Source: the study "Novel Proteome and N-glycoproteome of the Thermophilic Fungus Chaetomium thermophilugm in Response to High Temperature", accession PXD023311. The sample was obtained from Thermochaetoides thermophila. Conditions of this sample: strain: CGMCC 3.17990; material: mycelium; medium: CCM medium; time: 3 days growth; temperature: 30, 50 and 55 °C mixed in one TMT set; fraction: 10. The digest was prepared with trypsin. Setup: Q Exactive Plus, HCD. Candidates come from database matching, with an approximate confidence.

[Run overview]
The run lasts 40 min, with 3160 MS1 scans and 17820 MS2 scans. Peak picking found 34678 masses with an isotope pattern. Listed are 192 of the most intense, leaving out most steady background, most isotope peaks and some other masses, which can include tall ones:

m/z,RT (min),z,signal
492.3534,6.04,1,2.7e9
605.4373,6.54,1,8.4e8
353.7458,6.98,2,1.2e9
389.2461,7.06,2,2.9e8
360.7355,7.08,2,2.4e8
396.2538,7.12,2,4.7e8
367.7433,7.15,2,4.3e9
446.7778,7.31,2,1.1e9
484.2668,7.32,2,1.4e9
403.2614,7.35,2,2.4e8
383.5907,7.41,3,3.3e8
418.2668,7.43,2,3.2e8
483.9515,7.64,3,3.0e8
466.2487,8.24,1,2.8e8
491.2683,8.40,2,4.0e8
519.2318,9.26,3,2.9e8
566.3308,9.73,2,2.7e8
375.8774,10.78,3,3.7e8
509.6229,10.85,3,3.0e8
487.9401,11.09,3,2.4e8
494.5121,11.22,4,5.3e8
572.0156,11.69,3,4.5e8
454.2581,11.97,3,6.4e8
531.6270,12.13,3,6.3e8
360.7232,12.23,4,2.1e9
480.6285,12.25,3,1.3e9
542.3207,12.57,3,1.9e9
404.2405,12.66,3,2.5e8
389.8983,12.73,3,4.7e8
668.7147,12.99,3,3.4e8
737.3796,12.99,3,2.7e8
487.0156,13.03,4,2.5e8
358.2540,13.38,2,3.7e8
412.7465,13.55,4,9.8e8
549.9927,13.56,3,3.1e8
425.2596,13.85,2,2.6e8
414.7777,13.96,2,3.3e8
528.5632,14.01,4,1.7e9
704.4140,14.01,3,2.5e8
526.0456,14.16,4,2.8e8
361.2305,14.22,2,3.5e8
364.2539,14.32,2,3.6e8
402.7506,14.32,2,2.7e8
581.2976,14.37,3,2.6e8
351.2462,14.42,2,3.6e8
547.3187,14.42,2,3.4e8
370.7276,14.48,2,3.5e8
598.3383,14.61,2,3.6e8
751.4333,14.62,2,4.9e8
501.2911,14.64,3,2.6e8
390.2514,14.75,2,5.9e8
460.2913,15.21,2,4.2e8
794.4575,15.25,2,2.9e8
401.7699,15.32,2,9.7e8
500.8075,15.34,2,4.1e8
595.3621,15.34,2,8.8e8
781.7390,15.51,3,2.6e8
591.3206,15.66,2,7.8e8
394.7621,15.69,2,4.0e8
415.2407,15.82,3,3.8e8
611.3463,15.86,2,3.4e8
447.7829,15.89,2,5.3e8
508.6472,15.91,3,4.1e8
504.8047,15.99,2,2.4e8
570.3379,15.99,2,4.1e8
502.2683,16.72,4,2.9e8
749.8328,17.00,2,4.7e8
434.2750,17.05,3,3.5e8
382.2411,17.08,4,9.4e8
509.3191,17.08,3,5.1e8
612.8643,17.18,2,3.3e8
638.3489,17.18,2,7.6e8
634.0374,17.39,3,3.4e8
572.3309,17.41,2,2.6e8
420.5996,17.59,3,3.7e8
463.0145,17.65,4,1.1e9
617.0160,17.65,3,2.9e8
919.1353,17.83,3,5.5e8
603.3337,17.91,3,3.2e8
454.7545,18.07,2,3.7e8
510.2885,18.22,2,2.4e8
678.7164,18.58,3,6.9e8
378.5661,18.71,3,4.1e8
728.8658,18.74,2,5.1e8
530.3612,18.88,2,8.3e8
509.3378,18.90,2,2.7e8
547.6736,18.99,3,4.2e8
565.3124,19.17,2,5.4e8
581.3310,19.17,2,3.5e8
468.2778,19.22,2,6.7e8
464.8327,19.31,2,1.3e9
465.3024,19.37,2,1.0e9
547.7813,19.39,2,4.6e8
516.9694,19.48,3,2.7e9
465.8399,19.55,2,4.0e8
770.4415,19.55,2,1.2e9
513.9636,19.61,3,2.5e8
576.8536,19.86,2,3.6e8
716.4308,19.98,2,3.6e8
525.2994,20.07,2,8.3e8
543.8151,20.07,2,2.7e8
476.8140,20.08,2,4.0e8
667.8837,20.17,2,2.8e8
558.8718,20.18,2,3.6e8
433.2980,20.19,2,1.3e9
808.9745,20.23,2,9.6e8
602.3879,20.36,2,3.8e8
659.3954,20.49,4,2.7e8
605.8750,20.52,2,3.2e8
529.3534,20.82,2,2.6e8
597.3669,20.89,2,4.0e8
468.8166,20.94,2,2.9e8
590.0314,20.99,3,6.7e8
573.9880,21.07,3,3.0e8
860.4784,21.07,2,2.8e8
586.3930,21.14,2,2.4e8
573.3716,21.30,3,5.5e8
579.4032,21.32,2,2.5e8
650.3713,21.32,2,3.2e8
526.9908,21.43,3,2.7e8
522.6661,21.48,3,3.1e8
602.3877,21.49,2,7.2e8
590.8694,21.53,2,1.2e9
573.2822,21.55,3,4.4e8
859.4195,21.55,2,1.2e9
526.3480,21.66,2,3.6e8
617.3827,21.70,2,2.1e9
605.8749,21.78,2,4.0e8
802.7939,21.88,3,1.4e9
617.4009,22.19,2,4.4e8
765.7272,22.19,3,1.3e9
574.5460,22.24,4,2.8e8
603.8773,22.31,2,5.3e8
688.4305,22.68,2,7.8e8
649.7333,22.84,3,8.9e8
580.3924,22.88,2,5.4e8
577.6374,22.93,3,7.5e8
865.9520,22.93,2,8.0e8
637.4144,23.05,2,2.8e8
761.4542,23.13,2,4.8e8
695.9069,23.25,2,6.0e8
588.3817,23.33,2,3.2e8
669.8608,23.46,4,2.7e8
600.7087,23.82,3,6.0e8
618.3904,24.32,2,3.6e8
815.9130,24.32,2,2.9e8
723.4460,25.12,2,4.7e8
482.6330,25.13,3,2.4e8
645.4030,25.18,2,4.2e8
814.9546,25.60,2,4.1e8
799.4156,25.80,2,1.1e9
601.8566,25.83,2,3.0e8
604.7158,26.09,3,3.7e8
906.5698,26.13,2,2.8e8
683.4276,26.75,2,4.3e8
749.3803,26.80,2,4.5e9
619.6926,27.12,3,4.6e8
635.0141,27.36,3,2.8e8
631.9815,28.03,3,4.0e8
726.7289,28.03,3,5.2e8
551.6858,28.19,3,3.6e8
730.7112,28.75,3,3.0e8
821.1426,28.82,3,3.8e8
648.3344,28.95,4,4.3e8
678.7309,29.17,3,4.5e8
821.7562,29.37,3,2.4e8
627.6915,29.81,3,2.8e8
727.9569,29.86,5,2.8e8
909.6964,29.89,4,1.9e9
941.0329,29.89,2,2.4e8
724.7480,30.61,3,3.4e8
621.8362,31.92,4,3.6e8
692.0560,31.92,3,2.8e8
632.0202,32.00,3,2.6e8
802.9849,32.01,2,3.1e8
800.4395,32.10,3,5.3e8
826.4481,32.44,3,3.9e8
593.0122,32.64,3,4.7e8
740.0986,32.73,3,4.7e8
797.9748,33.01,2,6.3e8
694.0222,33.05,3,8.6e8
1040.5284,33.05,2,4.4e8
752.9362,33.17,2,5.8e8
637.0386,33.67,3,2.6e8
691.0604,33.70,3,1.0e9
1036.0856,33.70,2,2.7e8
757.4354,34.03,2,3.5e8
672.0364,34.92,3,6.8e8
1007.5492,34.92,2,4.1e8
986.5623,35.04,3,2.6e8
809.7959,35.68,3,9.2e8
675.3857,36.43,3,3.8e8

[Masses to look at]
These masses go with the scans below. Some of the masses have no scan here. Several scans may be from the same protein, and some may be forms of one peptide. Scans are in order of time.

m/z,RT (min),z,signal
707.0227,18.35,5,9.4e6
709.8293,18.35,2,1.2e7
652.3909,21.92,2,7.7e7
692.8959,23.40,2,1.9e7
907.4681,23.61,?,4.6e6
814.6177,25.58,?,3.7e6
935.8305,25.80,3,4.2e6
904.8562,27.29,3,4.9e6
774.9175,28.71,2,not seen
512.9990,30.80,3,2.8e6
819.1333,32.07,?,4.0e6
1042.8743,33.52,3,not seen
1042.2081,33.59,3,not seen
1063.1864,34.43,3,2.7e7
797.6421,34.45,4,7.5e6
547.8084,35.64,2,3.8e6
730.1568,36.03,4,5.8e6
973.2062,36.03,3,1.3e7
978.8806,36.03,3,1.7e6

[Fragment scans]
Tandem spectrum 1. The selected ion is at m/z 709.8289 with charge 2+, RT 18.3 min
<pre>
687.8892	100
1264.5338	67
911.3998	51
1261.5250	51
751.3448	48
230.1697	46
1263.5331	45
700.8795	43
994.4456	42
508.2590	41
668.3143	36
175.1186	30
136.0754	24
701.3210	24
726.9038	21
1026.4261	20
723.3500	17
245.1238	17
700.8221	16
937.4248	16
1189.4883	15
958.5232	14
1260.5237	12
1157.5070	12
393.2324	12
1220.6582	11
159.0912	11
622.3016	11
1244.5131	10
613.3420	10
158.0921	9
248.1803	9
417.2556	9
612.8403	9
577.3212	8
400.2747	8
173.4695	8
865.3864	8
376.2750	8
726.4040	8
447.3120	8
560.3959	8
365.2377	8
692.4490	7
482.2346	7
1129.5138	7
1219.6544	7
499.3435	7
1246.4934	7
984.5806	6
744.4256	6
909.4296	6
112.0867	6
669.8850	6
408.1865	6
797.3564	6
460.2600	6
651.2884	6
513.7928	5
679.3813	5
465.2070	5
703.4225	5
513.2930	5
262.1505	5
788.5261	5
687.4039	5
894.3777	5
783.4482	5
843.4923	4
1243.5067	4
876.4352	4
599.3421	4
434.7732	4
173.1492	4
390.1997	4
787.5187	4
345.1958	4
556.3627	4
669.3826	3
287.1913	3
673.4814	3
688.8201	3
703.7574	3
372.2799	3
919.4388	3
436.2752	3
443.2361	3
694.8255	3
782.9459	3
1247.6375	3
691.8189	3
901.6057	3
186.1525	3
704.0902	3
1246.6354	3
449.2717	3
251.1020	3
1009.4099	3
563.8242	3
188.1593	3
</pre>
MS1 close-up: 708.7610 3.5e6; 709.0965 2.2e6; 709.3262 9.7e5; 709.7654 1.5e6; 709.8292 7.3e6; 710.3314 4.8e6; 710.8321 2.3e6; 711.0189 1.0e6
Assignments:
immonium R-NH3 112.09
immonium Y 136.08
y_1-NH3+ 158.09
immonium W 159.09
y_1+ 175.12
whole tag 230.17
y_2-NH3+ 245.12
y_2+ 262.15
a_1+ 365.24
b_1+ 393.23
y_3-NH3+ 408.19
y_4-NH3+ 465.21
y_4+ 482.23
b_2+ 508.26
b_3+ 622.30
y_5-NH3+ 651.29
y_5+ 668.31
prec-H2O++ 700.82
prec-NH3++ 701.32
a_4+ 723.35
b_4+ 751.34
y_6+ 797.36
y_7-NH3+ 894.38
a_5+ 909.43
y_7+ 911.40
b_5+ 937.42
b_6+ 994.45
y_8+ 1026.43
a_7+ 1129.51
b_7+ 1157.51
First choice: (tmt)-YDNEWGYSR [99%]
From: Glyceraldehyde-3-phosphate dehydrogenase (CTHT_0004880, G0RXZ8, Chaetomium thermophilum)

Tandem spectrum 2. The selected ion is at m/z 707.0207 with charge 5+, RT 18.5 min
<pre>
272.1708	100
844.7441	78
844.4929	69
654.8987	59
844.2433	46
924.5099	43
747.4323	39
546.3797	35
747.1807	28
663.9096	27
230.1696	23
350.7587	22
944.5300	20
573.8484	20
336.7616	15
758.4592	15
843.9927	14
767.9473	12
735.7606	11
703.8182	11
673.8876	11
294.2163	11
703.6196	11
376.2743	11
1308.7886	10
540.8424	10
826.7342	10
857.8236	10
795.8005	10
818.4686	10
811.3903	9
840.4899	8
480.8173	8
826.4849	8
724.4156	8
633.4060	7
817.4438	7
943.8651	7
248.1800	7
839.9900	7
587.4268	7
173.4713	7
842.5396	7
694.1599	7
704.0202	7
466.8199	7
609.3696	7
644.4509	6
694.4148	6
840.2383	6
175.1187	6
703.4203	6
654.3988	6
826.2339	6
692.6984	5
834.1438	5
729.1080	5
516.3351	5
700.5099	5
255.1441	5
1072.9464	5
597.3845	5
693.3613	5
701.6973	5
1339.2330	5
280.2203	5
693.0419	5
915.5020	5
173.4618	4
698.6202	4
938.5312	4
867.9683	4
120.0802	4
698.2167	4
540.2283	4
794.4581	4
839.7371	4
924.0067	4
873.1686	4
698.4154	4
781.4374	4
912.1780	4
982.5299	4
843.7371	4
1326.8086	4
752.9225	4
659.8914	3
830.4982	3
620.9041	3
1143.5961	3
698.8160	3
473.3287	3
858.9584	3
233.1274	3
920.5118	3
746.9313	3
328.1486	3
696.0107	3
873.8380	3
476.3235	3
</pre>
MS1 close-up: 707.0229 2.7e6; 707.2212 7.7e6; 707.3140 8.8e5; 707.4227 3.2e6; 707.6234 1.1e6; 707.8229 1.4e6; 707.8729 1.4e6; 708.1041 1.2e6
Assignments:
whole tag 230.17
b_1++ 294.22
b_2++ 350.76
y_1+ 376.27
b_4++ 480.82
b_5++ 516.34
y_3+ 546.38
b_6++ 573.85
b_1+ 587.43
b_7++ 609.37
y_11+++ 633.41
y_8++ 663.91
b_8++ 673.89
b_2+ 700.51
prec-H2O^5 703.42
prec-NH3^5 703.62
prec-NH3^5 iso1 703.82
prec-NH3^5 iso2 704.02
b_9++ 724.42
y_14+++ 729.11
b_14+++ 735.76
b_10++ 752.92
y_5+ 758.46
internal PNK(tmt)PN(deam) 781.44
y_16+++ 795.80
b_11++ 817.44
y_17+++ 834.14
y_9++ 842.54
y_18+++ 857.82
b_12-H2O++ 858.96
b_12++ 867.97
y_19+++ 912.18
b_13-H2O++ 915.50
b_13++ 924.51
y_20+++ 944.53
y_8+ 1326.81
First choice: (tmt)-K(tmt)IPYADAETGETIK(tmt)PNK(tmt)PN(deam)GIK(tmt) [95%]
From: UDP-N-acetylglucosamine diphosphorylase (CTHT_0058610, G0SCW5, Chaetomium thermophilum)

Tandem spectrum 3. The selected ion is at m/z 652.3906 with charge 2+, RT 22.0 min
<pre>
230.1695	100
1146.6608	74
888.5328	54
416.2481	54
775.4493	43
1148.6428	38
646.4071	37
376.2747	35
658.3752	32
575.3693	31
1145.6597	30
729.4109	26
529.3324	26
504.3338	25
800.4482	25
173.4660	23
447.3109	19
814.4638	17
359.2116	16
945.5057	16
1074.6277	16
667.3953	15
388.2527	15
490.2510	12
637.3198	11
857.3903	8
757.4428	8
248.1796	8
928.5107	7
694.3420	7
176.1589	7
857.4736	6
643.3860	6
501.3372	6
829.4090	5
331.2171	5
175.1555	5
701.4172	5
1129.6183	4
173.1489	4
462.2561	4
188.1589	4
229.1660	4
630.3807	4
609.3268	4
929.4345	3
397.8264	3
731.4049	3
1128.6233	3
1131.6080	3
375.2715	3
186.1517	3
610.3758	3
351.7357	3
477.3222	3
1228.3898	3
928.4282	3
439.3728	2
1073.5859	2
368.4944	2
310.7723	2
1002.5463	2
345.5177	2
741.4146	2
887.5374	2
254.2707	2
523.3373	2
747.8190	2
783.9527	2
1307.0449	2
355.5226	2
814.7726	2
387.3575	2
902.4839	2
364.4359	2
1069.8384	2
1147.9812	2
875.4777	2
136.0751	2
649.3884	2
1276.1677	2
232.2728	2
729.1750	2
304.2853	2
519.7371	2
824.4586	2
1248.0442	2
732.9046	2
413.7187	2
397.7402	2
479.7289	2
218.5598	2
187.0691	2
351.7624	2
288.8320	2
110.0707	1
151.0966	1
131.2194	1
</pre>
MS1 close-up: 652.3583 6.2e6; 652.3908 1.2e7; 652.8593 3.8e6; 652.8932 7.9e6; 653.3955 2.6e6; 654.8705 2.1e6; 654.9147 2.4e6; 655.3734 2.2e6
Assignments:
whole tag 230.17
y_1+ 376.27
a_1+ 388.25
b_1+ 416.25
y_2+ 447.31
a_2+ 501.34
y_3+ 504.33
b_2+ 529.33
y_4+ 575.37
a_3+ 630.38
prec-H2O++ 643.39
y_5+ 646.41
b_3+ 658.38
a_4+ 701.42
b_4+ 729.41
y_6-H2O+ 757.44
y_6+ 775.45
b_5+ 800.45
b_6+ 857.47
y_7+ 888.53
b_7+ 928.51
First choice: (tmt)-WIEAAGAK(tmt) [99%]
From: UDP-N-acetylglucosamine diphosphorylase (CTHT_0058610, G0SCW5, Chaetomium thermophilum)
Probable second peptide in the scan: (tmt)-EMFGYAK(tmt) (2+, m/z 652.36): b_2+ 490.25, y_3+ 610.38, b_3+ 637.32, y_4+ 667.40, b_4+ 694.34, y_5+ 814.46, y_6+ 945.51

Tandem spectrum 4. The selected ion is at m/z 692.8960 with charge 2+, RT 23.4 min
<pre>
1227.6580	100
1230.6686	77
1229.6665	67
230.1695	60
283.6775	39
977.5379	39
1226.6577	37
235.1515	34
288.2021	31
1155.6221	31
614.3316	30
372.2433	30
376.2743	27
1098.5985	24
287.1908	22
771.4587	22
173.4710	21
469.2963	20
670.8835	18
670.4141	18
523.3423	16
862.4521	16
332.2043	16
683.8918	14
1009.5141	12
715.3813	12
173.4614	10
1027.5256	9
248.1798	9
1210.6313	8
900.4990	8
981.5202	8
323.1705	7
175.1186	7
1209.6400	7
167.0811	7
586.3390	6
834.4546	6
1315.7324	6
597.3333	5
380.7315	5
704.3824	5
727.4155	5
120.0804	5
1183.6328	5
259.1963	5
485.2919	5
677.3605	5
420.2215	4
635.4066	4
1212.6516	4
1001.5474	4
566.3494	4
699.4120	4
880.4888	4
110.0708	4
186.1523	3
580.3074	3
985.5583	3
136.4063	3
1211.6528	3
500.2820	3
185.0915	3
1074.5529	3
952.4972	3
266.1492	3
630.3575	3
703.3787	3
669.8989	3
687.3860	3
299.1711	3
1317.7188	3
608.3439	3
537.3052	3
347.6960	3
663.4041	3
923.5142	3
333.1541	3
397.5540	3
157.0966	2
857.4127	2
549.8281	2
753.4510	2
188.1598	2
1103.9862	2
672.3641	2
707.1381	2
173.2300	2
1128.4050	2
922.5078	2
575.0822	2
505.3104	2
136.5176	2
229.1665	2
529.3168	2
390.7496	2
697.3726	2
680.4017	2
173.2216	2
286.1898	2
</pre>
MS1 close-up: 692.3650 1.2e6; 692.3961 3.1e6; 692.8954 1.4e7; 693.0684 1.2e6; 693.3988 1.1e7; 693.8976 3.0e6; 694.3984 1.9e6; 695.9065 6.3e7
Assignments:
immonium F 120.08
whole tag 230.17
a_1+ 259.20
b_1+ 287.19
y_1+ 376.27
b_3+ 485.29
y_2+ 523.34
a_4+ 586.34
b_4+ 614.33
y_3+ 670.41
prec-H2O++ 683.89
a_5+ 687.39
b_5-H2O+ 697.37
b_5+ 715.38
y_4-H2O+ 753.45
y_4+ 771.46
a_6+ 834.45
b_6+ 862.45
y_5+ 900.50
a_7+ 981.52
y_6+ 1001.55
b_7+ 1009.51
y_7+ 1098.60
First choice: (tmt)-GPTETFFK(tmt) [99%]
From: UDP-N-acetylglucosamine diphosphorylase (CTHT_0058610, G0SCW5, Chaetomium thermophilum)

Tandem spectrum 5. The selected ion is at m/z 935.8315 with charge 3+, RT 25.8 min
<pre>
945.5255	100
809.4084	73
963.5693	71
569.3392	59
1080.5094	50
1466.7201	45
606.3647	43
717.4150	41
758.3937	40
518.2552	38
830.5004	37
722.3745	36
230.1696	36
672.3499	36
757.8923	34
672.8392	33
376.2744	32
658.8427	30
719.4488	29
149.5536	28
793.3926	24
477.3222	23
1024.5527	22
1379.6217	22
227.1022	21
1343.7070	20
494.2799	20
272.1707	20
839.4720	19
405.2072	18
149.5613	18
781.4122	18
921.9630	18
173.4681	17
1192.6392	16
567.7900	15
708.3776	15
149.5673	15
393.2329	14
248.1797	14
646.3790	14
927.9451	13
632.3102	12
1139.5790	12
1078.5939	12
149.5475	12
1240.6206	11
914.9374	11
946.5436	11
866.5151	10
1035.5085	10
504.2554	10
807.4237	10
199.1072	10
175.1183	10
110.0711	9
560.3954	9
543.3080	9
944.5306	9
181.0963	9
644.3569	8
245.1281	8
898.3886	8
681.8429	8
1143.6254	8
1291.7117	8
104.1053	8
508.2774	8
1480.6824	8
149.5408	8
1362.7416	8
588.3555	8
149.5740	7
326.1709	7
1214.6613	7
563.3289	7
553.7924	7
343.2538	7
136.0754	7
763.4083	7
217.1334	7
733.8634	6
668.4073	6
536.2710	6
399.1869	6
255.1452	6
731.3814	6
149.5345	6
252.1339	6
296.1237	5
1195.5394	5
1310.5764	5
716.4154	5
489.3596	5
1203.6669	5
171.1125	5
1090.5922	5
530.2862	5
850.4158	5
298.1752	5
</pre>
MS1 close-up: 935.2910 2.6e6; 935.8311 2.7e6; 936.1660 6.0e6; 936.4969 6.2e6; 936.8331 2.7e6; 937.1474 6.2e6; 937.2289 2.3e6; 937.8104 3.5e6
Assignments: nothing assigned
First choice: no reliable match

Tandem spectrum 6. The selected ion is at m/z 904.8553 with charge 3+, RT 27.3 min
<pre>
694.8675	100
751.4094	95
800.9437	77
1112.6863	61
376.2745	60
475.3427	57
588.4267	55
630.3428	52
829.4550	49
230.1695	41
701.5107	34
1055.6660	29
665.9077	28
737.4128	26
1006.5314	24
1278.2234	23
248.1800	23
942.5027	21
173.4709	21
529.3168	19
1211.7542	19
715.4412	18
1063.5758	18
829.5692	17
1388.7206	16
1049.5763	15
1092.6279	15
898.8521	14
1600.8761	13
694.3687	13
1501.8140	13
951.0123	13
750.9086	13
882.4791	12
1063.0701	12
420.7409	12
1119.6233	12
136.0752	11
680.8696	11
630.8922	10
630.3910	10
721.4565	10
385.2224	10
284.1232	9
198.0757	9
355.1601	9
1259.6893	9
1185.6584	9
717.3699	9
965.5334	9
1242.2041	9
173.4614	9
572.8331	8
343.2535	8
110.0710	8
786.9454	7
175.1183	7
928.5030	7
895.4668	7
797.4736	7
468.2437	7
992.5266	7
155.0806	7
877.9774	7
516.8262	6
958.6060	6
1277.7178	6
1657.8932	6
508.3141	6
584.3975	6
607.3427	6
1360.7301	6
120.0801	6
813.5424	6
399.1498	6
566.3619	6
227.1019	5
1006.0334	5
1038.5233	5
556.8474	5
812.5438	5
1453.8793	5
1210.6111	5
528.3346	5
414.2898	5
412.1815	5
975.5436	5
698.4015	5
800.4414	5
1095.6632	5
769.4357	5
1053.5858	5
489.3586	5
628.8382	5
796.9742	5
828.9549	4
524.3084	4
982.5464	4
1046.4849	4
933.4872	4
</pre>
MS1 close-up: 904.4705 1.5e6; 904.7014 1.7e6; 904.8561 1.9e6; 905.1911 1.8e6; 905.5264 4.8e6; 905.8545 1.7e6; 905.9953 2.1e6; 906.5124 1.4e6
Assignments:
internal GP 155.08
internal PE 227.10
whole tag 230.17
internal GPE 284.12
b_1+ 343.25
internal PEQ 355.16
y_1+ 376.27
internal GPEQ 412.18
b_2+ 414.29
internal PEQL 468.24
y_2+ 475.34
b_5++ 508.31
y_7++ 528.33
b_3+ 529.32
y_8++ 556.85
b_6++ 572.83
y_3+ 588.43
b_7++ 630.34
b_8++ 694.87
y_4+ 701.51
b_9++ 751.41
b_10++ 800.94
y_5-NH3+ 812.54
b_11++ 829.46
y_5+ 829.57
b_12++ 877.98
prec-H2O+++ 898.85
b_13++ 942.50
y_6+ 958.61
b_14++ 1006.53
y_7+ 1055.67
b_15++ 1063.07
b_15++ iso1 1063.58
y_15++ 1092.63
y_8-NH3+ 1095.66
y_8+ 1112.69
b_16++ 1119.62
y_17++ 1185.66
y_9+ 1211.75
b_7+ 1259.69
a_8+ 1360.73
b_8+ 1388.72
y_11+ 1453.88
b_9+ 1501.81
b_10+ 1600.88
b_11+ 1657.89
First choice: (tmt)-LADK(tmt)EEDEIVGPEQLIVK(tmt) [99%]
From: Chromosome transmission fidelity protein 4 (CTHT_0005470, G0RY54, Chaetomium thermophilum)

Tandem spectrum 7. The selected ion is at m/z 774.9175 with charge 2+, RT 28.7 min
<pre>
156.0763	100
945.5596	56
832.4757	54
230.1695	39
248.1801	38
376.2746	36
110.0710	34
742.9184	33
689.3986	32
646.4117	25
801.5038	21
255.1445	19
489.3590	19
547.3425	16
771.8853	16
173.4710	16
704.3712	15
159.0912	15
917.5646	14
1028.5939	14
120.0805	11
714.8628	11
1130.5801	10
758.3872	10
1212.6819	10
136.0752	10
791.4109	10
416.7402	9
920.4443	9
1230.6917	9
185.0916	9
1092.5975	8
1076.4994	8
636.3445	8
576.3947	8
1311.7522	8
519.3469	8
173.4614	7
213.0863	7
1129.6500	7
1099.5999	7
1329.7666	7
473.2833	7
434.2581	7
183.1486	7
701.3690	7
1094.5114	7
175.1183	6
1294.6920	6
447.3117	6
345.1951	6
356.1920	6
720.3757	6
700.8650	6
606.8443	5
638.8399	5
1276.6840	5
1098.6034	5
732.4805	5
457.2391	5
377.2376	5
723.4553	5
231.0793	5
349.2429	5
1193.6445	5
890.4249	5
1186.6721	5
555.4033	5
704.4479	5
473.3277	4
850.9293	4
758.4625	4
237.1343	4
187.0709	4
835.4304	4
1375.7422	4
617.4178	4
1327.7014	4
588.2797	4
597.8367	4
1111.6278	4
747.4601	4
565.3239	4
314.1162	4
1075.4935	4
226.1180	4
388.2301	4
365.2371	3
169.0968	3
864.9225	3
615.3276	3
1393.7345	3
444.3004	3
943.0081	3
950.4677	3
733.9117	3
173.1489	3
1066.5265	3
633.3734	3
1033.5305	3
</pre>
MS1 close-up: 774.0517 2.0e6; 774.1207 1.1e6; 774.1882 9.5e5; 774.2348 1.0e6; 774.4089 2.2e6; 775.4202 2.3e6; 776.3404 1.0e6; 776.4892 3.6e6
Assignments:
immonium H 110.07
immonium F 120.08
y_1+ 156.08
whole tag 230.17
y_2-H2O+ 237.13
y_2+ 255.14
a_1+ 349.24
y_3+ 356.19
b_1+ 377.24
b_2+ 434.26
y_4+ 457.24
a_3+ 519.35
b_3+ 547.34
b_4+ 646.41
prec-CH4SO++ 742.92
b_6+ 832.48
a_7+ 917.56
b_7+ 945.56
b_8-CH4SO+ 1028.59
b_8+ 1092.60
b_9-CH4SO+ 1129.65
b_9+ 1193.64
b_10-CH4SO+ 1230.69
b_10-H2O+ 1276.68
b_10+ 1294.69
b_11-CH4SO+ 1329.77
b_11-H2O+ 1375.74
First choice: (tmt)-FGIVEGLM(ox)TTVH [99%]
From: Glyceraldehyde-3-phosphate dehydrogenase (CTHT_0004880, G0RXZ8, Chaetomium thermophilum)

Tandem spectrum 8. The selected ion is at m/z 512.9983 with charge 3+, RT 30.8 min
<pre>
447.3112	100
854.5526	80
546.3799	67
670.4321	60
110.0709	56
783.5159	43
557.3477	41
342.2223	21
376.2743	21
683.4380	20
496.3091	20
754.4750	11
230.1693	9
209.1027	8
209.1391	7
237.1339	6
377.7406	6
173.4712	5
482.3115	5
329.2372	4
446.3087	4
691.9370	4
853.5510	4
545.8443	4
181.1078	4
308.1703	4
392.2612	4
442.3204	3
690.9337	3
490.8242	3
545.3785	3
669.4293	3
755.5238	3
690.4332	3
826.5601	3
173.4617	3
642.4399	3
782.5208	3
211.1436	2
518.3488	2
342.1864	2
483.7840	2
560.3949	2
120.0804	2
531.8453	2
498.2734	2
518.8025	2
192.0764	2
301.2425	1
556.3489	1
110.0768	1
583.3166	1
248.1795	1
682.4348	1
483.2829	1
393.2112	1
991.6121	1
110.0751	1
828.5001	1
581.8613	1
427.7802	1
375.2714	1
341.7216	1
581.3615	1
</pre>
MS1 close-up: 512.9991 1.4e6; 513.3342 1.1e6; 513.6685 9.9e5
Assignments:
immonium H 110.07
internal AH-CO 181.11
internal AH 209.10
internal HV-CO 209.14
whole tag 230.17
internal HV 237.13
a_1+ 301.24
internal AHV 308.17
b_1+ 329.24
y_4++ 342.22
y_1+ 376.27
y_5++ 377.74
b_2+ 442.32
y_2+ 447.31
y_7-NH3++ 482.31
y_7++ 490.82
b_7++ 496.31
b_8++ 545.84
y_3+ 546.38
b_3+ 557.35
b_9++ 581.36
b_9++ iso1 581.86
a_4+ 642.44
b_4+ 670.43
y_4+ 683.44
y_5+ 754.48
a_5+ 755.52
b_5+ 783.52
a_6+ 826.56
b_6+ 854.55
b_7+ 991.61
First choice: (tmt)-VLDLIAHVAK(tmt) [99%]
From: Glyceraldehyde-3-phosphate dehydrogenase (CTHT_0004880, G0RXZ8, Chaetomium thermophilum)

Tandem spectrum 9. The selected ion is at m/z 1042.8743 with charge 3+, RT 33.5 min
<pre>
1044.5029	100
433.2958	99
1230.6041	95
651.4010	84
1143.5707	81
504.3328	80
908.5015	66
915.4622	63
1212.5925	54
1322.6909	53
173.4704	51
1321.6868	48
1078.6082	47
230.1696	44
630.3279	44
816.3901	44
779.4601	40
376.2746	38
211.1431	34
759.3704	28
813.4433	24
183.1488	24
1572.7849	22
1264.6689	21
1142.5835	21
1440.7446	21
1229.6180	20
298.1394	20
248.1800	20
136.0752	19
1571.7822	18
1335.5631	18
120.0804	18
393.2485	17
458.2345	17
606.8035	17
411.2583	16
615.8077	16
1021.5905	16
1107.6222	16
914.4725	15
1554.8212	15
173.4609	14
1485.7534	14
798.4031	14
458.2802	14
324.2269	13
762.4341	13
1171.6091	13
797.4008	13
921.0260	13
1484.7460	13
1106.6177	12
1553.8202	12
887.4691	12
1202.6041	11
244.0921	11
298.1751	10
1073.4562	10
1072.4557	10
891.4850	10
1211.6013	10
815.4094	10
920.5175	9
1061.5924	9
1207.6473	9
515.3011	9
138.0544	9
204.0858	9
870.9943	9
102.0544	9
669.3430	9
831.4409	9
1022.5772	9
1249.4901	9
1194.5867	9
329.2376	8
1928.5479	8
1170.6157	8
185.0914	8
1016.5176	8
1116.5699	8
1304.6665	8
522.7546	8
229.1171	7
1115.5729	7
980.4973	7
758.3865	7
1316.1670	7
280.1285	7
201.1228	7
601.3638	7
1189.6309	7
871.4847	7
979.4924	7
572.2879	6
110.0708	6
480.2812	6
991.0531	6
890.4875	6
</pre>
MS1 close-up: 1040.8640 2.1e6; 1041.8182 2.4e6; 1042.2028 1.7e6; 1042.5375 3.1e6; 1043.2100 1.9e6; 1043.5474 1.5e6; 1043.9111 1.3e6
Assignments:
immonium E 102.05
immonium F 120.08
immonium Y 136.08
internal PL-CO 183.15
internal SP 185.09
internal LS 201.12
internal PL 211.14
internal VE 229.12
whole tag 230.17
internal GGE 244.09
internal SPL 298.18
internal PLL 324.23
b_1+ 329.24
y_1+ 376.27
internal SPLL 411.26
y_2+ 433.30
b_2+ 458.28
y_3+ 504.33
b_3+ 515.30
b_4+ 630.33
y_4+ 651.40
b_5+ 759.37
y_5-NH3+ 762.43
y_5+ 779.46
b_6+ 816.39
a_7+ 887.47
y_6-H2O+ 890.49
y_6-H2O+ iso1 891.49
y_6+ 908.50
b_7+ 915.46
y_7+ 1021.59
b_8+ 1044.50
y_8+ 1078.61
a_9+ 1115.57
a_9+ iso1 1116.57
b_9+ 1143.57
y_9-H2O+ 1189.63
a_10+ 1202.60
y_9+ 1207.65
b_10-H2O+ 1212.59
b_10+ 1230.60
y_10+ 1264.67
y_11-NH3+ 1304.67
y_11+ 1321.69
y_11+ iso1 1322.69
b_12+ 1440.74
y_12+ 1484.75
y_12+ iso1 1485.75
b_13+ 1553.82
b_13+ iso1 1554.82
y_13+ 1571.78
y_13+ iso1 1572.78
First choice: (tmt)-VEGN(deam)EGVEVSPLLSYGGEGLEQFAGK(tmt) at M+2 [90%]
From: UDP-N-acetylglucosamine diphosphorylase (CTHT_0058610, G0SCW5, Chaetomium thermophilum)

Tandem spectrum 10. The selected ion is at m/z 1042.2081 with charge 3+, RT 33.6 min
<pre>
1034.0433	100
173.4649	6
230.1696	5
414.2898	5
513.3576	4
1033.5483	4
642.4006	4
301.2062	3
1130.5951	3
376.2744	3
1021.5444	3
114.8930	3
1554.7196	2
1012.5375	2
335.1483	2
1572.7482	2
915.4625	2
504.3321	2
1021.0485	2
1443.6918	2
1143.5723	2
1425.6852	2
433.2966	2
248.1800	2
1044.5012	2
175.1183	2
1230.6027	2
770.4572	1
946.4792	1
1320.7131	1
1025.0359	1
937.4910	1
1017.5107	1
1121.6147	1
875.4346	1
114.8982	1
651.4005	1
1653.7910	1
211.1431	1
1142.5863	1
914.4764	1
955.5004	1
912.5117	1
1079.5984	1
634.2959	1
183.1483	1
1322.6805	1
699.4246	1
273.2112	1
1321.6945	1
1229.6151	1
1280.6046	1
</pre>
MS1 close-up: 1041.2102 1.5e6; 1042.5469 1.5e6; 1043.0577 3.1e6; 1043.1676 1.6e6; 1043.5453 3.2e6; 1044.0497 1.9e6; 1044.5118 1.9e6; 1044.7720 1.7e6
Assignments:
whole tag 230.17
y_1+ 376.27
y_2+ 433.30
y_3+ 504.33
y_4+ 651.40
b_7+ 915.46
b_8+ 1044.50
b_9+ 1143.57
b_10+ 1230.60
y_11+ 1321.69
First choice: (tmt)-VEGN(deam)EGVEVSPLLSYGGEGLEQFAGK(tmt) [60%]; or (tmt)-VEGNEGVEVSPLLSYGGEGLEQ(deam)FAGK(tmt) [15%]; or (tmt)-VEGNEGVEVSPLLSYGGEGLEQFAGK(tmt) at M+1 [5%]
From: UDP-N-acetylglucosamine diphosphorylase (CTHT_0058610, G0SCW5, Chaetomium thermophilum)

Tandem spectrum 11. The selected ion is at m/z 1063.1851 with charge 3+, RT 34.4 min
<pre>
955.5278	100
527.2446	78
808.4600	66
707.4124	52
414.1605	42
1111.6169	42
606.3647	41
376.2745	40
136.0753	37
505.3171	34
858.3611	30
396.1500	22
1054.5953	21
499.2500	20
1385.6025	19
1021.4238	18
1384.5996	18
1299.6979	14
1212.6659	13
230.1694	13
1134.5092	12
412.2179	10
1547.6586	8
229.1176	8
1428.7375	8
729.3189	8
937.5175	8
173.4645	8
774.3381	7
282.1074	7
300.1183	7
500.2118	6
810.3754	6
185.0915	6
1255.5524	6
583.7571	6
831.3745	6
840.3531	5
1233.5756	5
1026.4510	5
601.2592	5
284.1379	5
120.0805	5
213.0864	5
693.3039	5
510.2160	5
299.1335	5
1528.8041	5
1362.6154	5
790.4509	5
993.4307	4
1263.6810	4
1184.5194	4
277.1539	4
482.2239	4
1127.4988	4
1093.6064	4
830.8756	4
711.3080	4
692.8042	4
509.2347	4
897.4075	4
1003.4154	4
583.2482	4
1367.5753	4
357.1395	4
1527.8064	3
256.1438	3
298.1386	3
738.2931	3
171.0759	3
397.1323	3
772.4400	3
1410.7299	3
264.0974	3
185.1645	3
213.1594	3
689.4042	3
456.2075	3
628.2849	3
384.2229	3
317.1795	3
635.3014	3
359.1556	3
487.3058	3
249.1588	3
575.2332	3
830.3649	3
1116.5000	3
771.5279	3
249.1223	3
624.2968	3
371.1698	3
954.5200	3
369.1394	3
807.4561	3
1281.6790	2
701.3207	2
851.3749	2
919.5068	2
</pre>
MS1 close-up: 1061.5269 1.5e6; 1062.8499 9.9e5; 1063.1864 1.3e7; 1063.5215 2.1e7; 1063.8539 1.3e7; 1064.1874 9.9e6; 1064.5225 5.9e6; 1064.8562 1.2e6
Assignments:
immonium F 120.08
immonium Y 136.08
a_2+ 185.09
internal IV-CO 185.16
b_2+ 213.09
internal IV 213.16
internal VE 229.12
whole tag 230.17
internal FT 249.12
internal YI-CO 249.16
internal PW-CO 256.14
internal YI 277.15
b_3-H2O+ 282.11
internal PW 284.14
internal PSN 299.13
b_3+ 300.12
internal ETGA 359.16
internal PWS 371.17
y_1+ 376.27
b_4-H2O+ 396.15
b_4-NH3+ 397.13
internal PSNI 412.22
b_4+ 414.16
y_2-H2O+ 487.31
a_5+ 499.25
internal PWSE 500.21
y_2+ 505.32
b_5-H2O+ 509.23
b_5-NH3+ 510.22
b_5+ 527.24
internal PWSET 601.26
y_3+ 606.36
b_6+ 624.30
y_4-H2O+ 689.40
y_4+ 707.41
y_5-H2O+ 790.45
y_5+ 808.46
b_7+ 810.38
b_8+ 897.41
y_6-H2O+ 937.52
y_6+ 955.53
b_9+ 1026.45
y_7+ 1054.60
y_8-H2O+ 1093.61
y_8+ 1111.62
b_10+ 1127.50
b_11+ 1184.52
y_9+ 1212.67
b_12+ 1255.55
y_10-H2O+ 1281.68
y_10+ 1299.70
b_13-NH3+ 1367.58
b_13+ 1384.60
b_13+ iso1 1385.60
y_11-H2O+ 1410.73
y_11+ 1428.74
y_12+ 1527.81
y_12+ iso1 1528.80
b_14+ 1547.66
First choice: DPSNIPWSETGAEYIVESTGVFTTTEK(tmt) [99%]
From: Glyceraldehyde-3-phosphate dehydrogenase (CTHT_0004880, G0RXZ8, Chaetomium thermophilum)

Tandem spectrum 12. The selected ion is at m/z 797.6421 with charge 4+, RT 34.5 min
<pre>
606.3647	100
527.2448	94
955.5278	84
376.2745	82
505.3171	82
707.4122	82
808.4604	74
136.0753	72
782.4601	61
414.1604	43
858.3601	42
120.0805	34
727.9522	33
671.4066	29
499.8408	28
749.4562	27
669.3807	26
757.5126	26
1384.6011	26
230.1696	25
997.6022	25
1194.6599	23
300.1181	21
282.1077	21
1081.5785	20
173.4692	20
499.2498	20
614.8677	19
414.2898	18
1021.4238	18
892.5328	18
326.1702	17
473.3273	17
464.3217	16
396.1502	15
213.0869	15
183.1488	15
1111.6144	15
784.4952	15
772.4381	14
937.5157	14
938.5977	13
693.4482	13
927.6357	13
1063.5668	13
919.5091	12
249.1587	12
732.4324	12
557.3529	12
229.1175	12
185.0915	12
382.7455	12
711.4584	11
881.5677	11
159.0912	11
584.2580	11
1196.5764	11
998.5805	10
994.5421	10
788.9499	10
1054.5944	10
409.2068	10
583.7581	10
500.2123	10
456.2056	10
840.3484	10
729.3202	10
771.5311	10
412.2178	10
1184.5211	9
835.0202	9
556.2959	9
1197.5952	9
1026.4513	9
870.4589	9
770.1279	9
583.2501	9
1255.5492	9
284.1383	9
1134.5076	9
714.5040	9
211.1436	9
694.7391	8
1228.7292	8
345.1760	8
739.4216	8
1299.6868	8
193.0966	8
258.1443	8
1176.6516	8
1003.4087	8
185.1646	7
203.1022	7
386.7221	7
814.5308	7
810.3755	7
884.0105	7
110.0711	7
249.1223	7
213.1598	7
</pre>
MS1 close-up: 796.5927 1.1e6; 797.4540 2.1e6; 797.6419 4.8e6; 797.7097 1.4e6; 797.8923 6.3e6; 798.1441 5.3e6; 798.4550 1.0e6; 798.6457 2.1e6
Same neutral mass as scan 11, at another charge and at about the same time. Shared peaks include that scan's y_2+, y_3+, y_4+, y_5+, y_6+, y_7+, y_8+ and y_10+.
Assignments:
immonium F 120.08
immonium Y 136.08
immonium W 159.09
internal IP-CO 183.15
a_2+ 185.09
internal IV-CO 185.16
internal TT 203.10
internal IP 211.14
b_2+ 213.09
internal IV 213.16
internal VE 229.12
whole tag 230.17
internal FT 249.12
internal TGV 258.14
b_3-H2O+ 282.11
internal PW 284.14
b_3+ 300.12
internal STGV 345.18
y_1+ 376.27
b_4-H2O+ 396.15
internal PSNI 412.22
b_4+ 414.16
a_5+ 499.25
internal PWSE 500.21
y_2+ 505.32
b_5+ 527.24
y_3+ 606.36
y_4+ 707.41
y_5+ 808.46
b_7+ 810.38
y_6-H2O+ 937.52
y_6+ 955.53
b_9+ 1026.45
y_7+ 1054.59
y_8+ 1111.61
b_11+ 1184.52
y_9-H2O+ 1194.66
b_12+ 1255.55
y_10+ 1299.69
b_13+ 1384.60
First choice: DPSNIPWSETGAEYIVESTGVFTTTEK(tmt) [99%]
From: Glyceraldehyde-3-phosphate dehydrogenase (CTHT_0004880, G0RXZ8, Chaetomium thermophilum)

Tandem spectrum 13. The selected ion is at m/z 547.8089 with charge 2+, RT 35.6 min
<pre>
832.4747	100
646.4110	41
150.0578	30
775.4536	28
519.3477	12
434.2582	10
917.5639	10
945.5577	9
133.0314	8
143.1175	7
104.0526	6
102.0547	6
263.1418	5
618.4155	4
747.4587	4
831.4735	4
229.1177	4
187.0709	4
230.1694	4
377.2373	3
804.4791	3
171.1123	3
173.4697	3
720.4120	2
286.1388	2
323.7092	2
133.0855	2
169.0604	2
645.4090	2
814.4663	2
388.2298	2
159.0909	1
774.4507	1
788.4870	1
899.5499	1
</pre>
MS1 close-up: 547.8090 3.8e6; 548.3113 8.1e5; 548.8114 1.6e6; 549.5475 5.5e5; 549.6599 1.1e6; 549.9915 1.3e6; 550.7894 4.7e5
Compared with scan 7, this peptide measures about 454.22 Da lighter. Shared peaks include that scan's b_1+, b_2+, b_4+, b_6+ and b_7+.
Assignments:
immonium E 102.05
immonium M 104.05
internal GI-CO 143.12
y_1+ 150.06
internal EG-H2O 169.06
internal GI 171.11
internal EG 187.07
internal VE 229.12
whole tag 230.17
y_2+ 263.14
internal VEG 286.14
b_1+ 377.24
b_2+ 434.26
a_3+ 519.35
a_4+ 618.42
b_4+ 646.41
a_5+ 747.46
b_5+ 775.45
a_6+ 804.48
b_6-H2O+ 814.47
b_6+ 832.47
a_7+ 917.56
b_7+ 945.56
First choice: (tmt)-FGIVEGLM [99%]
From: Glyceraldehyde-3-phosphate dehydrogenase (CTHT_0004880, G0RXZ8, Chaetomium thermophilum)

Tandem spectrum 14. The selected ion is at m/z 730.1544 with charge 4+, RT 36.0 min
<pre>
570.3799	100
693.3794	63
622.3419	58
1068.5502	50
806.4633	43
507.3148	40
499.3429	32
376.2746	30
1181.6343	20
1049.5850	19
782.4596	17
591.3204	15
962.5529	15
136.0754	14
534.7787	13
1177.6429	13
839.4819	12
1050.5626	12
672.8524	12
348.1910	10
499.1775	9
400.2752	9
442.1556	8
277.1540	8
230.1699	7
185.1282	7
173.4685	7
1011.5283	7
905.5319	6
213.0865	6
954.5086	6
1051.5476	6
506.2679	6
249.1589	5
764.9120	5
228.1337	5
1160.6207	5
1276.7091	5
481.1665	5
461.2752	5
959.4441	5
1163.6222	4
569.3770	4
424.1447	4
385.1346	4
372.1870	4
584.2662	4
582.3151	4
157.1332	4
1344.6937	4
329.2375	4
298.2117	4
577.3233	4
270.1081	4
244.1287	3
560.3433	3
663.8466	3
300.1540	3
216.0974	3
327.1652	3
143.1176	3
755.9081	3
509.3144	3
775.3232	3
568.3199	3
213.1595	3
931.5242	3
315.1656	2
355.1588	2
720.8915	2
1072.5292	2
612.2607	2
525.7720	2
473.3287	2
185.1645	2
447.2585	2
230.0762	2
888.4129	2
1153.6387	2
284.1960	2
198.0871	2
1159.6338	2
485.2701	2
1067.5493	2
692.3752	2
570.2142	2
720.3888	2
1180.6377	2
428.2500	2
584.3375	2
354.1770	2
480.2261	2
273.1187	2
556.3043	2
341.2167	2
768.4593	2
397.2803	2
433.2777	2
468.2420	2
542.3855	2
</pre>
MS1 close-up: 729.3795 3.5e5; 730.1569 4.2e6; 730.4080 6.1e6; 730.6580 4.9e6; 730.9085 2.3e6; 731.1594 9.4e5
Assignments:
immonium Y 136.08
internal LA-CO 157.13
internal LA 185.13
internal LV-CO 185.16
internal QS-H2O 198.09
internal PD 213.09
internal LV 213.16
internal QS 216.10
internal VQ 228.13
internal GN(deam)G 230.08
whole tag 230.17
internal SGV 244.13
internal IY-CO 249.16
internal PDG 270.11
internal QSG 273.12
internal IY 277.15
internal ALV 284.20
internal LAL 298.21
internal LAD 300.15
internal VQS 315.17
b_1+ 329.24
internal LVQ 341.22
internal YLA 348.19
internal VQSG 372.19
y_1+ 376.27
internal PDGN(deam) 385.13
internal LALV 397.28
b_2+ 400.28
internal LVQS 428.25
internal PDGN(deam)G 442.16
internal GIYL 447.26
internal IYLA 461.28
internal PDGN(deam)GG 499.18
b_3+ 499.34
y_2+ 507.31
a_4+ 542.39
b_4+ 570.38
y_3+ 622.34
y_4+ 693.38
b_6+ 782.46
y_5+ 806.46
b_7+ 839.48
y_6+ 905.53
b_8+ 954.51
y_7+ 962.55
b_9+ 1011.53
y_8+ 1049.59
b_10+ 1068.55
a_11+ 1153.64
y_9-H2O+ 1159.63
y_9-NH3+ 1160.62
b_11-H2O+ 1163.62
y_9+ 1177.64
b_11+ 1181.63
y_10+ 1276.71
b_12+ 1344.69
First choice: (tmt)-VAVAPDGN(deam)GGIYLALVQSGVLADMK(tmt) [99%]
From: UDP-N-acetylglucosamine diphosphorylase (CTHT_0058610, G0SCW5, Chaetomium thermophilum)

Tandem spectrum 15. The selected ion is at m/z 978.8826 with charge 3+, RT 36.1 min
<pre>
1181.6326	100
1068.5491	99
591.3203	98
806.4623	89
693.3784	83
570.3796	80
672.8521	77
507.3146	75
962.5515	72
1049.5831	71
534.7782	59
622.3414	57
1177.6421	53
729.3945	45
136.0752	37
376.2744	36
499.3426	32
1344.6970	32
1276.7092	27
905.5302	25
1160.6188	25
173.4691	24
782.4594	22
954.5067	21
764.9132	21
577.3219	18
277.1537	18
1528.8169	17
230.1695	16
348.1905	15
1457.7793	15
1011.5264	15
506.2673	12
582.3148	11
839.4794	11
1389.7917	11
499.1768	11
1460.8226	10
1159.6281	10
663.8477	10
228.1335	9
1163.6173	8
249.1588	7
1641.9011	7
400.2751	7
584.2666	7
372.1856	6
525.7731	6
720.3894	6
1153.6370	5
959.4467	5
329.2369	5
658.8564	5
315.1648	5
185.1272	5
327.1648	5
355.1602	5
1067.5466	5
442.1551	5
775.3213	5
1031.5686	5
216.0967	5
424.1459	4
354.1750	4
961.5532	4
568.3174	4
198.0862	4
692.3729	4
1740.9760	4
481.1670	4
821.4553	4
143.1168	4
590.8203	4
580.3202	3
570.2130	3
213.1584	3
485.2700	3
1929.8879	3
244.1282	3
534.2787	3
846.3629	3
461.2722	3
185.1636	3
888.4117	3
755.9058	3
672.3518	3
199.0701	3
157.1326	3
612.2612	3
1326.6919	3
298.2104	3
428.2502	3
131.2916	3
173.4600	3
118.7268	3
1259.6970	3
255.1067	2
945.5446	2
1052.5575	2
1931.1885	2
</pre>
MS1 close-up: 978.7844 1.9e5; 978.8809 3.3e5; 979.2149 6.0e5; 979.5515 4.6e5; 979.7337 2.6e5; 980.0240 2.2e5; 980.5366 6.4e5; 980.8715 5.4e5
Assignments:
immonium Y 136.08
internal GGI 228.13
whole tag 230.17
internal SGV 244.13
internal LAL 298.21
internal VQS 315.16
b_1+ 329.24
internal YLA 348.19
internal VQSG 372.19
y_1+ 376.27
b_2+ 400.28
internal LVQS 428.25
internal PDGN(deam)G 442.16
internal IYLA 461.27
internal PDGN(deam)GG 499.18
b_3+ 499.34
b_4+ 570.38
b_6+ 782.46
b_7+ 839.48
b_8+ 954.51
b_9+ 1011.53
b_10+ 1068.55
a_11+ 1153.64
b_11-H2O+ 1163.62
b_11+ 1181.63
b_12-H2O+ 1326.69
b_12+ 1344.70
b_13+ 1457.78
b_14+ 1528.82
b_15+ 1641.90
b_16+ 1740.98
First choice: (tmt)-VAVAPDGN(deam)GGIYLALVQSGVLADM(ox)K(tmt) at M+1 [35%]
From: UDP-N-acetylglucosamine diphosphorylase (CTHT_0058610, G0SCW5, Chaetomium thermophilum), if the peptide is right

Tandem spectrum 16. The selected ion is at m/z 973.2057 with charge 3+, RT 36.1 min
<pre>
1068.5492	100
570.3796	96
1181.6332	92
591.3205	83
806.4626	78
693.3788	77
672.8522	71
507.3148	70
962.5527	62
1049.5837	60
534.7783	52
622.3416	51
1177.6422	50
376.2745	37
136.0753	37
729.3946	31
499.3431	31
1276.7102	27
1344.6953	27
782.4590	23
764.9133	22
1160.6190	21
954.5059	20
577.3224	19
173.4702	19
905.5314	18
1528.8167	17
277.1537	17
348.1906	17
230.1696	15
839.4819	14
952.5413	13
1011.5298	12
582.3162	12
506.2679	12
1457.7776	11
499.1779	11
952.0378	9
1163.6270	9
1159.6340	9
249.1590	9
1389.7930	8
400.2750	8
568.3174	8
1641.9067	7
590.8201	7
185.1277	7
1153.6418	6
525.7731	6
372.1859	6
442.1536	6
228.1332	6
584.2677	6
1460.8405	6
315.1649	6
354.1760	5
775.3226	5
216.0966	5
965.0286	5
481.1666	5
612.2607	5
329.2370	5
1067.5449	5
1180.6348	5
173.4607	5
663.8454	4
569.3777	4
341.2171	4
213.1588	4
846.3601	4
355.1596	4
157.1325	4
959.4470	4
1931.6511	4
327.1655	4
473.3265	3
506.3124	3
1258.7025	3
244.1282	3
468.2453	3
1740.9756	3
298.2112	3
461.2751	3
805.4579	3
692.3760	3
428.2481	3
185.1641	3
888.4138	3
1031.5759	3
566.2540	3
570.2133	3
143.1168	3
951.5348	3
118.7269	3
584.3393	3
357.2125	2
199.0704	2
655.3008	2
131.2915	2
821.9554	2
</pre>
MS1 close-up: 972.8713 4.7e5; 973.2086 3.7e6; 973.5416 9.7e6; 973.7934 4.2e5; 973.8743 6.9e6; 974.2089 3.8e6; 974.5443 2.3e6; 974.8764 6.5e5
Same neutral mass as scan 14, at another charge and at about the same time. Recurring here: scan 14's y_3+, y_4+, y_5+, y_6+, y_7+, y_8+, y_9+ and y_10+.
Assignments:
immonium Y 136.08
internal LA-CO 157.13
internal LA 185.13
internal LV-CO 185.16
internal LV 213.16
internal QS 216.10
internal VQ 228.13
whole tag 230.17
internal SGV 244.13
internal IY-CO 249.16
internal IY 277.15
internal LAL 298.21
internal VQS 315.16
b_1+ 329.24
internal LVQ 341.22
internal YLA 348.19
internal SGVL 357.21
internal VQSG 372.19
y_1+ 376.27
b_2+ 400.28
internal LVQS 428.25
internal PDGN(deam)G 442.15
internal IYLA 461.28
internal PDGN(deam)GG 499.18
b_3+ 499.34
y_2+ 507.31
b_4+ 570.38
y_3+ 622.34
y_4+ 693.38
b_6+ 782.46
y_5+ 806.46
b_7+ 839.48
y_6+ 905.53
b_8+ 954.51
y_7+ 962.55
b_9+ 1011.53
y_8-H2O+ 1031.58
y_8+ 1049.58
b_10+ 1068.55
a_11+ 1153.64
y_9-H2O+ 1159.63
y_9-NH3+ 1160.62
b_11-H2O+ 1163.63
y_9+ 1177.64
b_11+ 1181.63
y_10-H2O+ 1258.70
y_10+ 1276.71
b_12+ 1344.70
y_11+ 1389.79
b_13+ 1457.78
y_12+ 1460.84
b_14+ 1528.82
b_15+ 1641.91
b_16+ 1740.98
First choice: (tmt)-VAVAPDGN(deam)GGIYLALVQSGVLADMK(tmt) [99%]
From: UDP-N-acetylglucosamine diphosphorylase (CTHT_0058610, G0SCW5, Chaetomium thermophilum)

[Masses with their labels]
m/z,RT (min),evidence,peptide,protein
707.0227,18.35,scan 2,(tmt)-K(tmt)IPYADAETGETIK(tmt)PNK(tmt)PN(deam)GIK(tmt),UDP-N-acetylglucosamine diphosphorylase (G0SCW5)
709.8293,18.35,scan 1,(tmt)-YDNEWGYSR,Glyceraldehyde-3-phosphate dehydrogenase (G0RXZ8)
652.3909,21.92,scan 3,(tmt)-WIEAAGAK(tmt),UDP-N-acetylglucosamine diphosphorylase (G0SCW5)
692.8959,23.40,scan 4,(tmt)-GPTETFFK(tmt),UDP-N-acetylglucosamine diphosphorylase (G0SCW5)
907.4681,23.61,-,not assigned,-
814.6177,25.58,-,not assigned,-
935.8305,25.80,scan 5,not assigned,-
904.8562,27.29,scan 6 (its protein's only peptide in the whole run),(tmt)-LADK(tmt)EEDEIVGPEQLIVK(tmt),Chromosome transmission fidelity protein 4 (G0RY54) (rests on one peptide)
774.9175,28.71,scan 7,(tmt)-FGIVEGLM(ox)TTVH,Glyceraldehyde-3-phosphate dehydrogenase (G0RXZ8)
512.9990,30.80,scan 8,(tmt)-VLDLIAHVAK(tmt),Glyceraldehyde-3-phosphate dehydrogenase (G0RXZ8)
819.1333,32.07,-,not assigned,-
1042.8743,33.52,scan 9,(tmt)-VEGN(deam)EGVEVSPLLSYGGEGLEQFAGK(tmt) at M+2,UDP-N-acetylglucosamine diphosphorylase (G0SCW5)
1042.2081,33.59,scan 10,(tmt)-VEGN(deam)EGVEVSPLLSYGGEGLEQFAGK(tmt) (modification uncertain),UDP-N-acetylglucosamine diphosphorylase (G0SCW5)
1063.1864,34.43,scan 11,DPSNIPWSETGAEYIVESTGVFTTTEK(tmt),Glyceraldehyde-3-phosphate dehydrogenase (G0RXZ8)
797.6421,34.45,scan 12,DPSNIPWSETGAEYIVESTGVFTTTEK(tmt),Glyceraldehyde-3-phosphate dehydrogenase (G0RXZ8)
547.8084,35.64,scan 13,(tmt)-FGIVEGLM,Glyceraldehyde-3-phosphate dehydrogenase (G0RXZ8)
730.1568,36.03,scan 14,(tmt)-VAVAPDGN(deam)GGIYLALVQSGVLADMK(tmt),UDP-N-acetylglucosamine diphosphorylase (G0SCW5)
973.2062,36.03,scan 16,(tmt)-VAVAPDGN(deam)GGIYLALVQSGVLADMK(tmt),UDP-N-acetylglucosamine diphosphorylase (G0SCW5)
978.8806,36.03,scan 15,(tmt)-VAVAPDGN(deam)GGIYLALVQSGVLADM(ox)K(tmt) at M+1 (only a guess),"UDP-N-acetylglucosamine diphosphorylase (G0SCW5), if the peptide is right"

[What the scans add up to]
- Scans 1, 7, 8, 11, 12 and 13: 5 peptides of Glyceraldehyde-3-phosphate dehydrogenase (CTHT_0004880, G0RXZ8, Chaetomium thermophilum). These scans cover residues 80-106, 167-178, 313-321 and 323-332 of its 338 residues.
- Scans 2, 3, 4, 9, 10, 14 and 16: 5 peptides of UDP-N-acetylglucosamine diphosphorylase (CTHT_0058610, G0SCW5, Chaetomium thermophilum). These scans cover residues 180-187, 224-248, 366-387 and 443-476 of its 486 residues. Scan 15 may belong here too.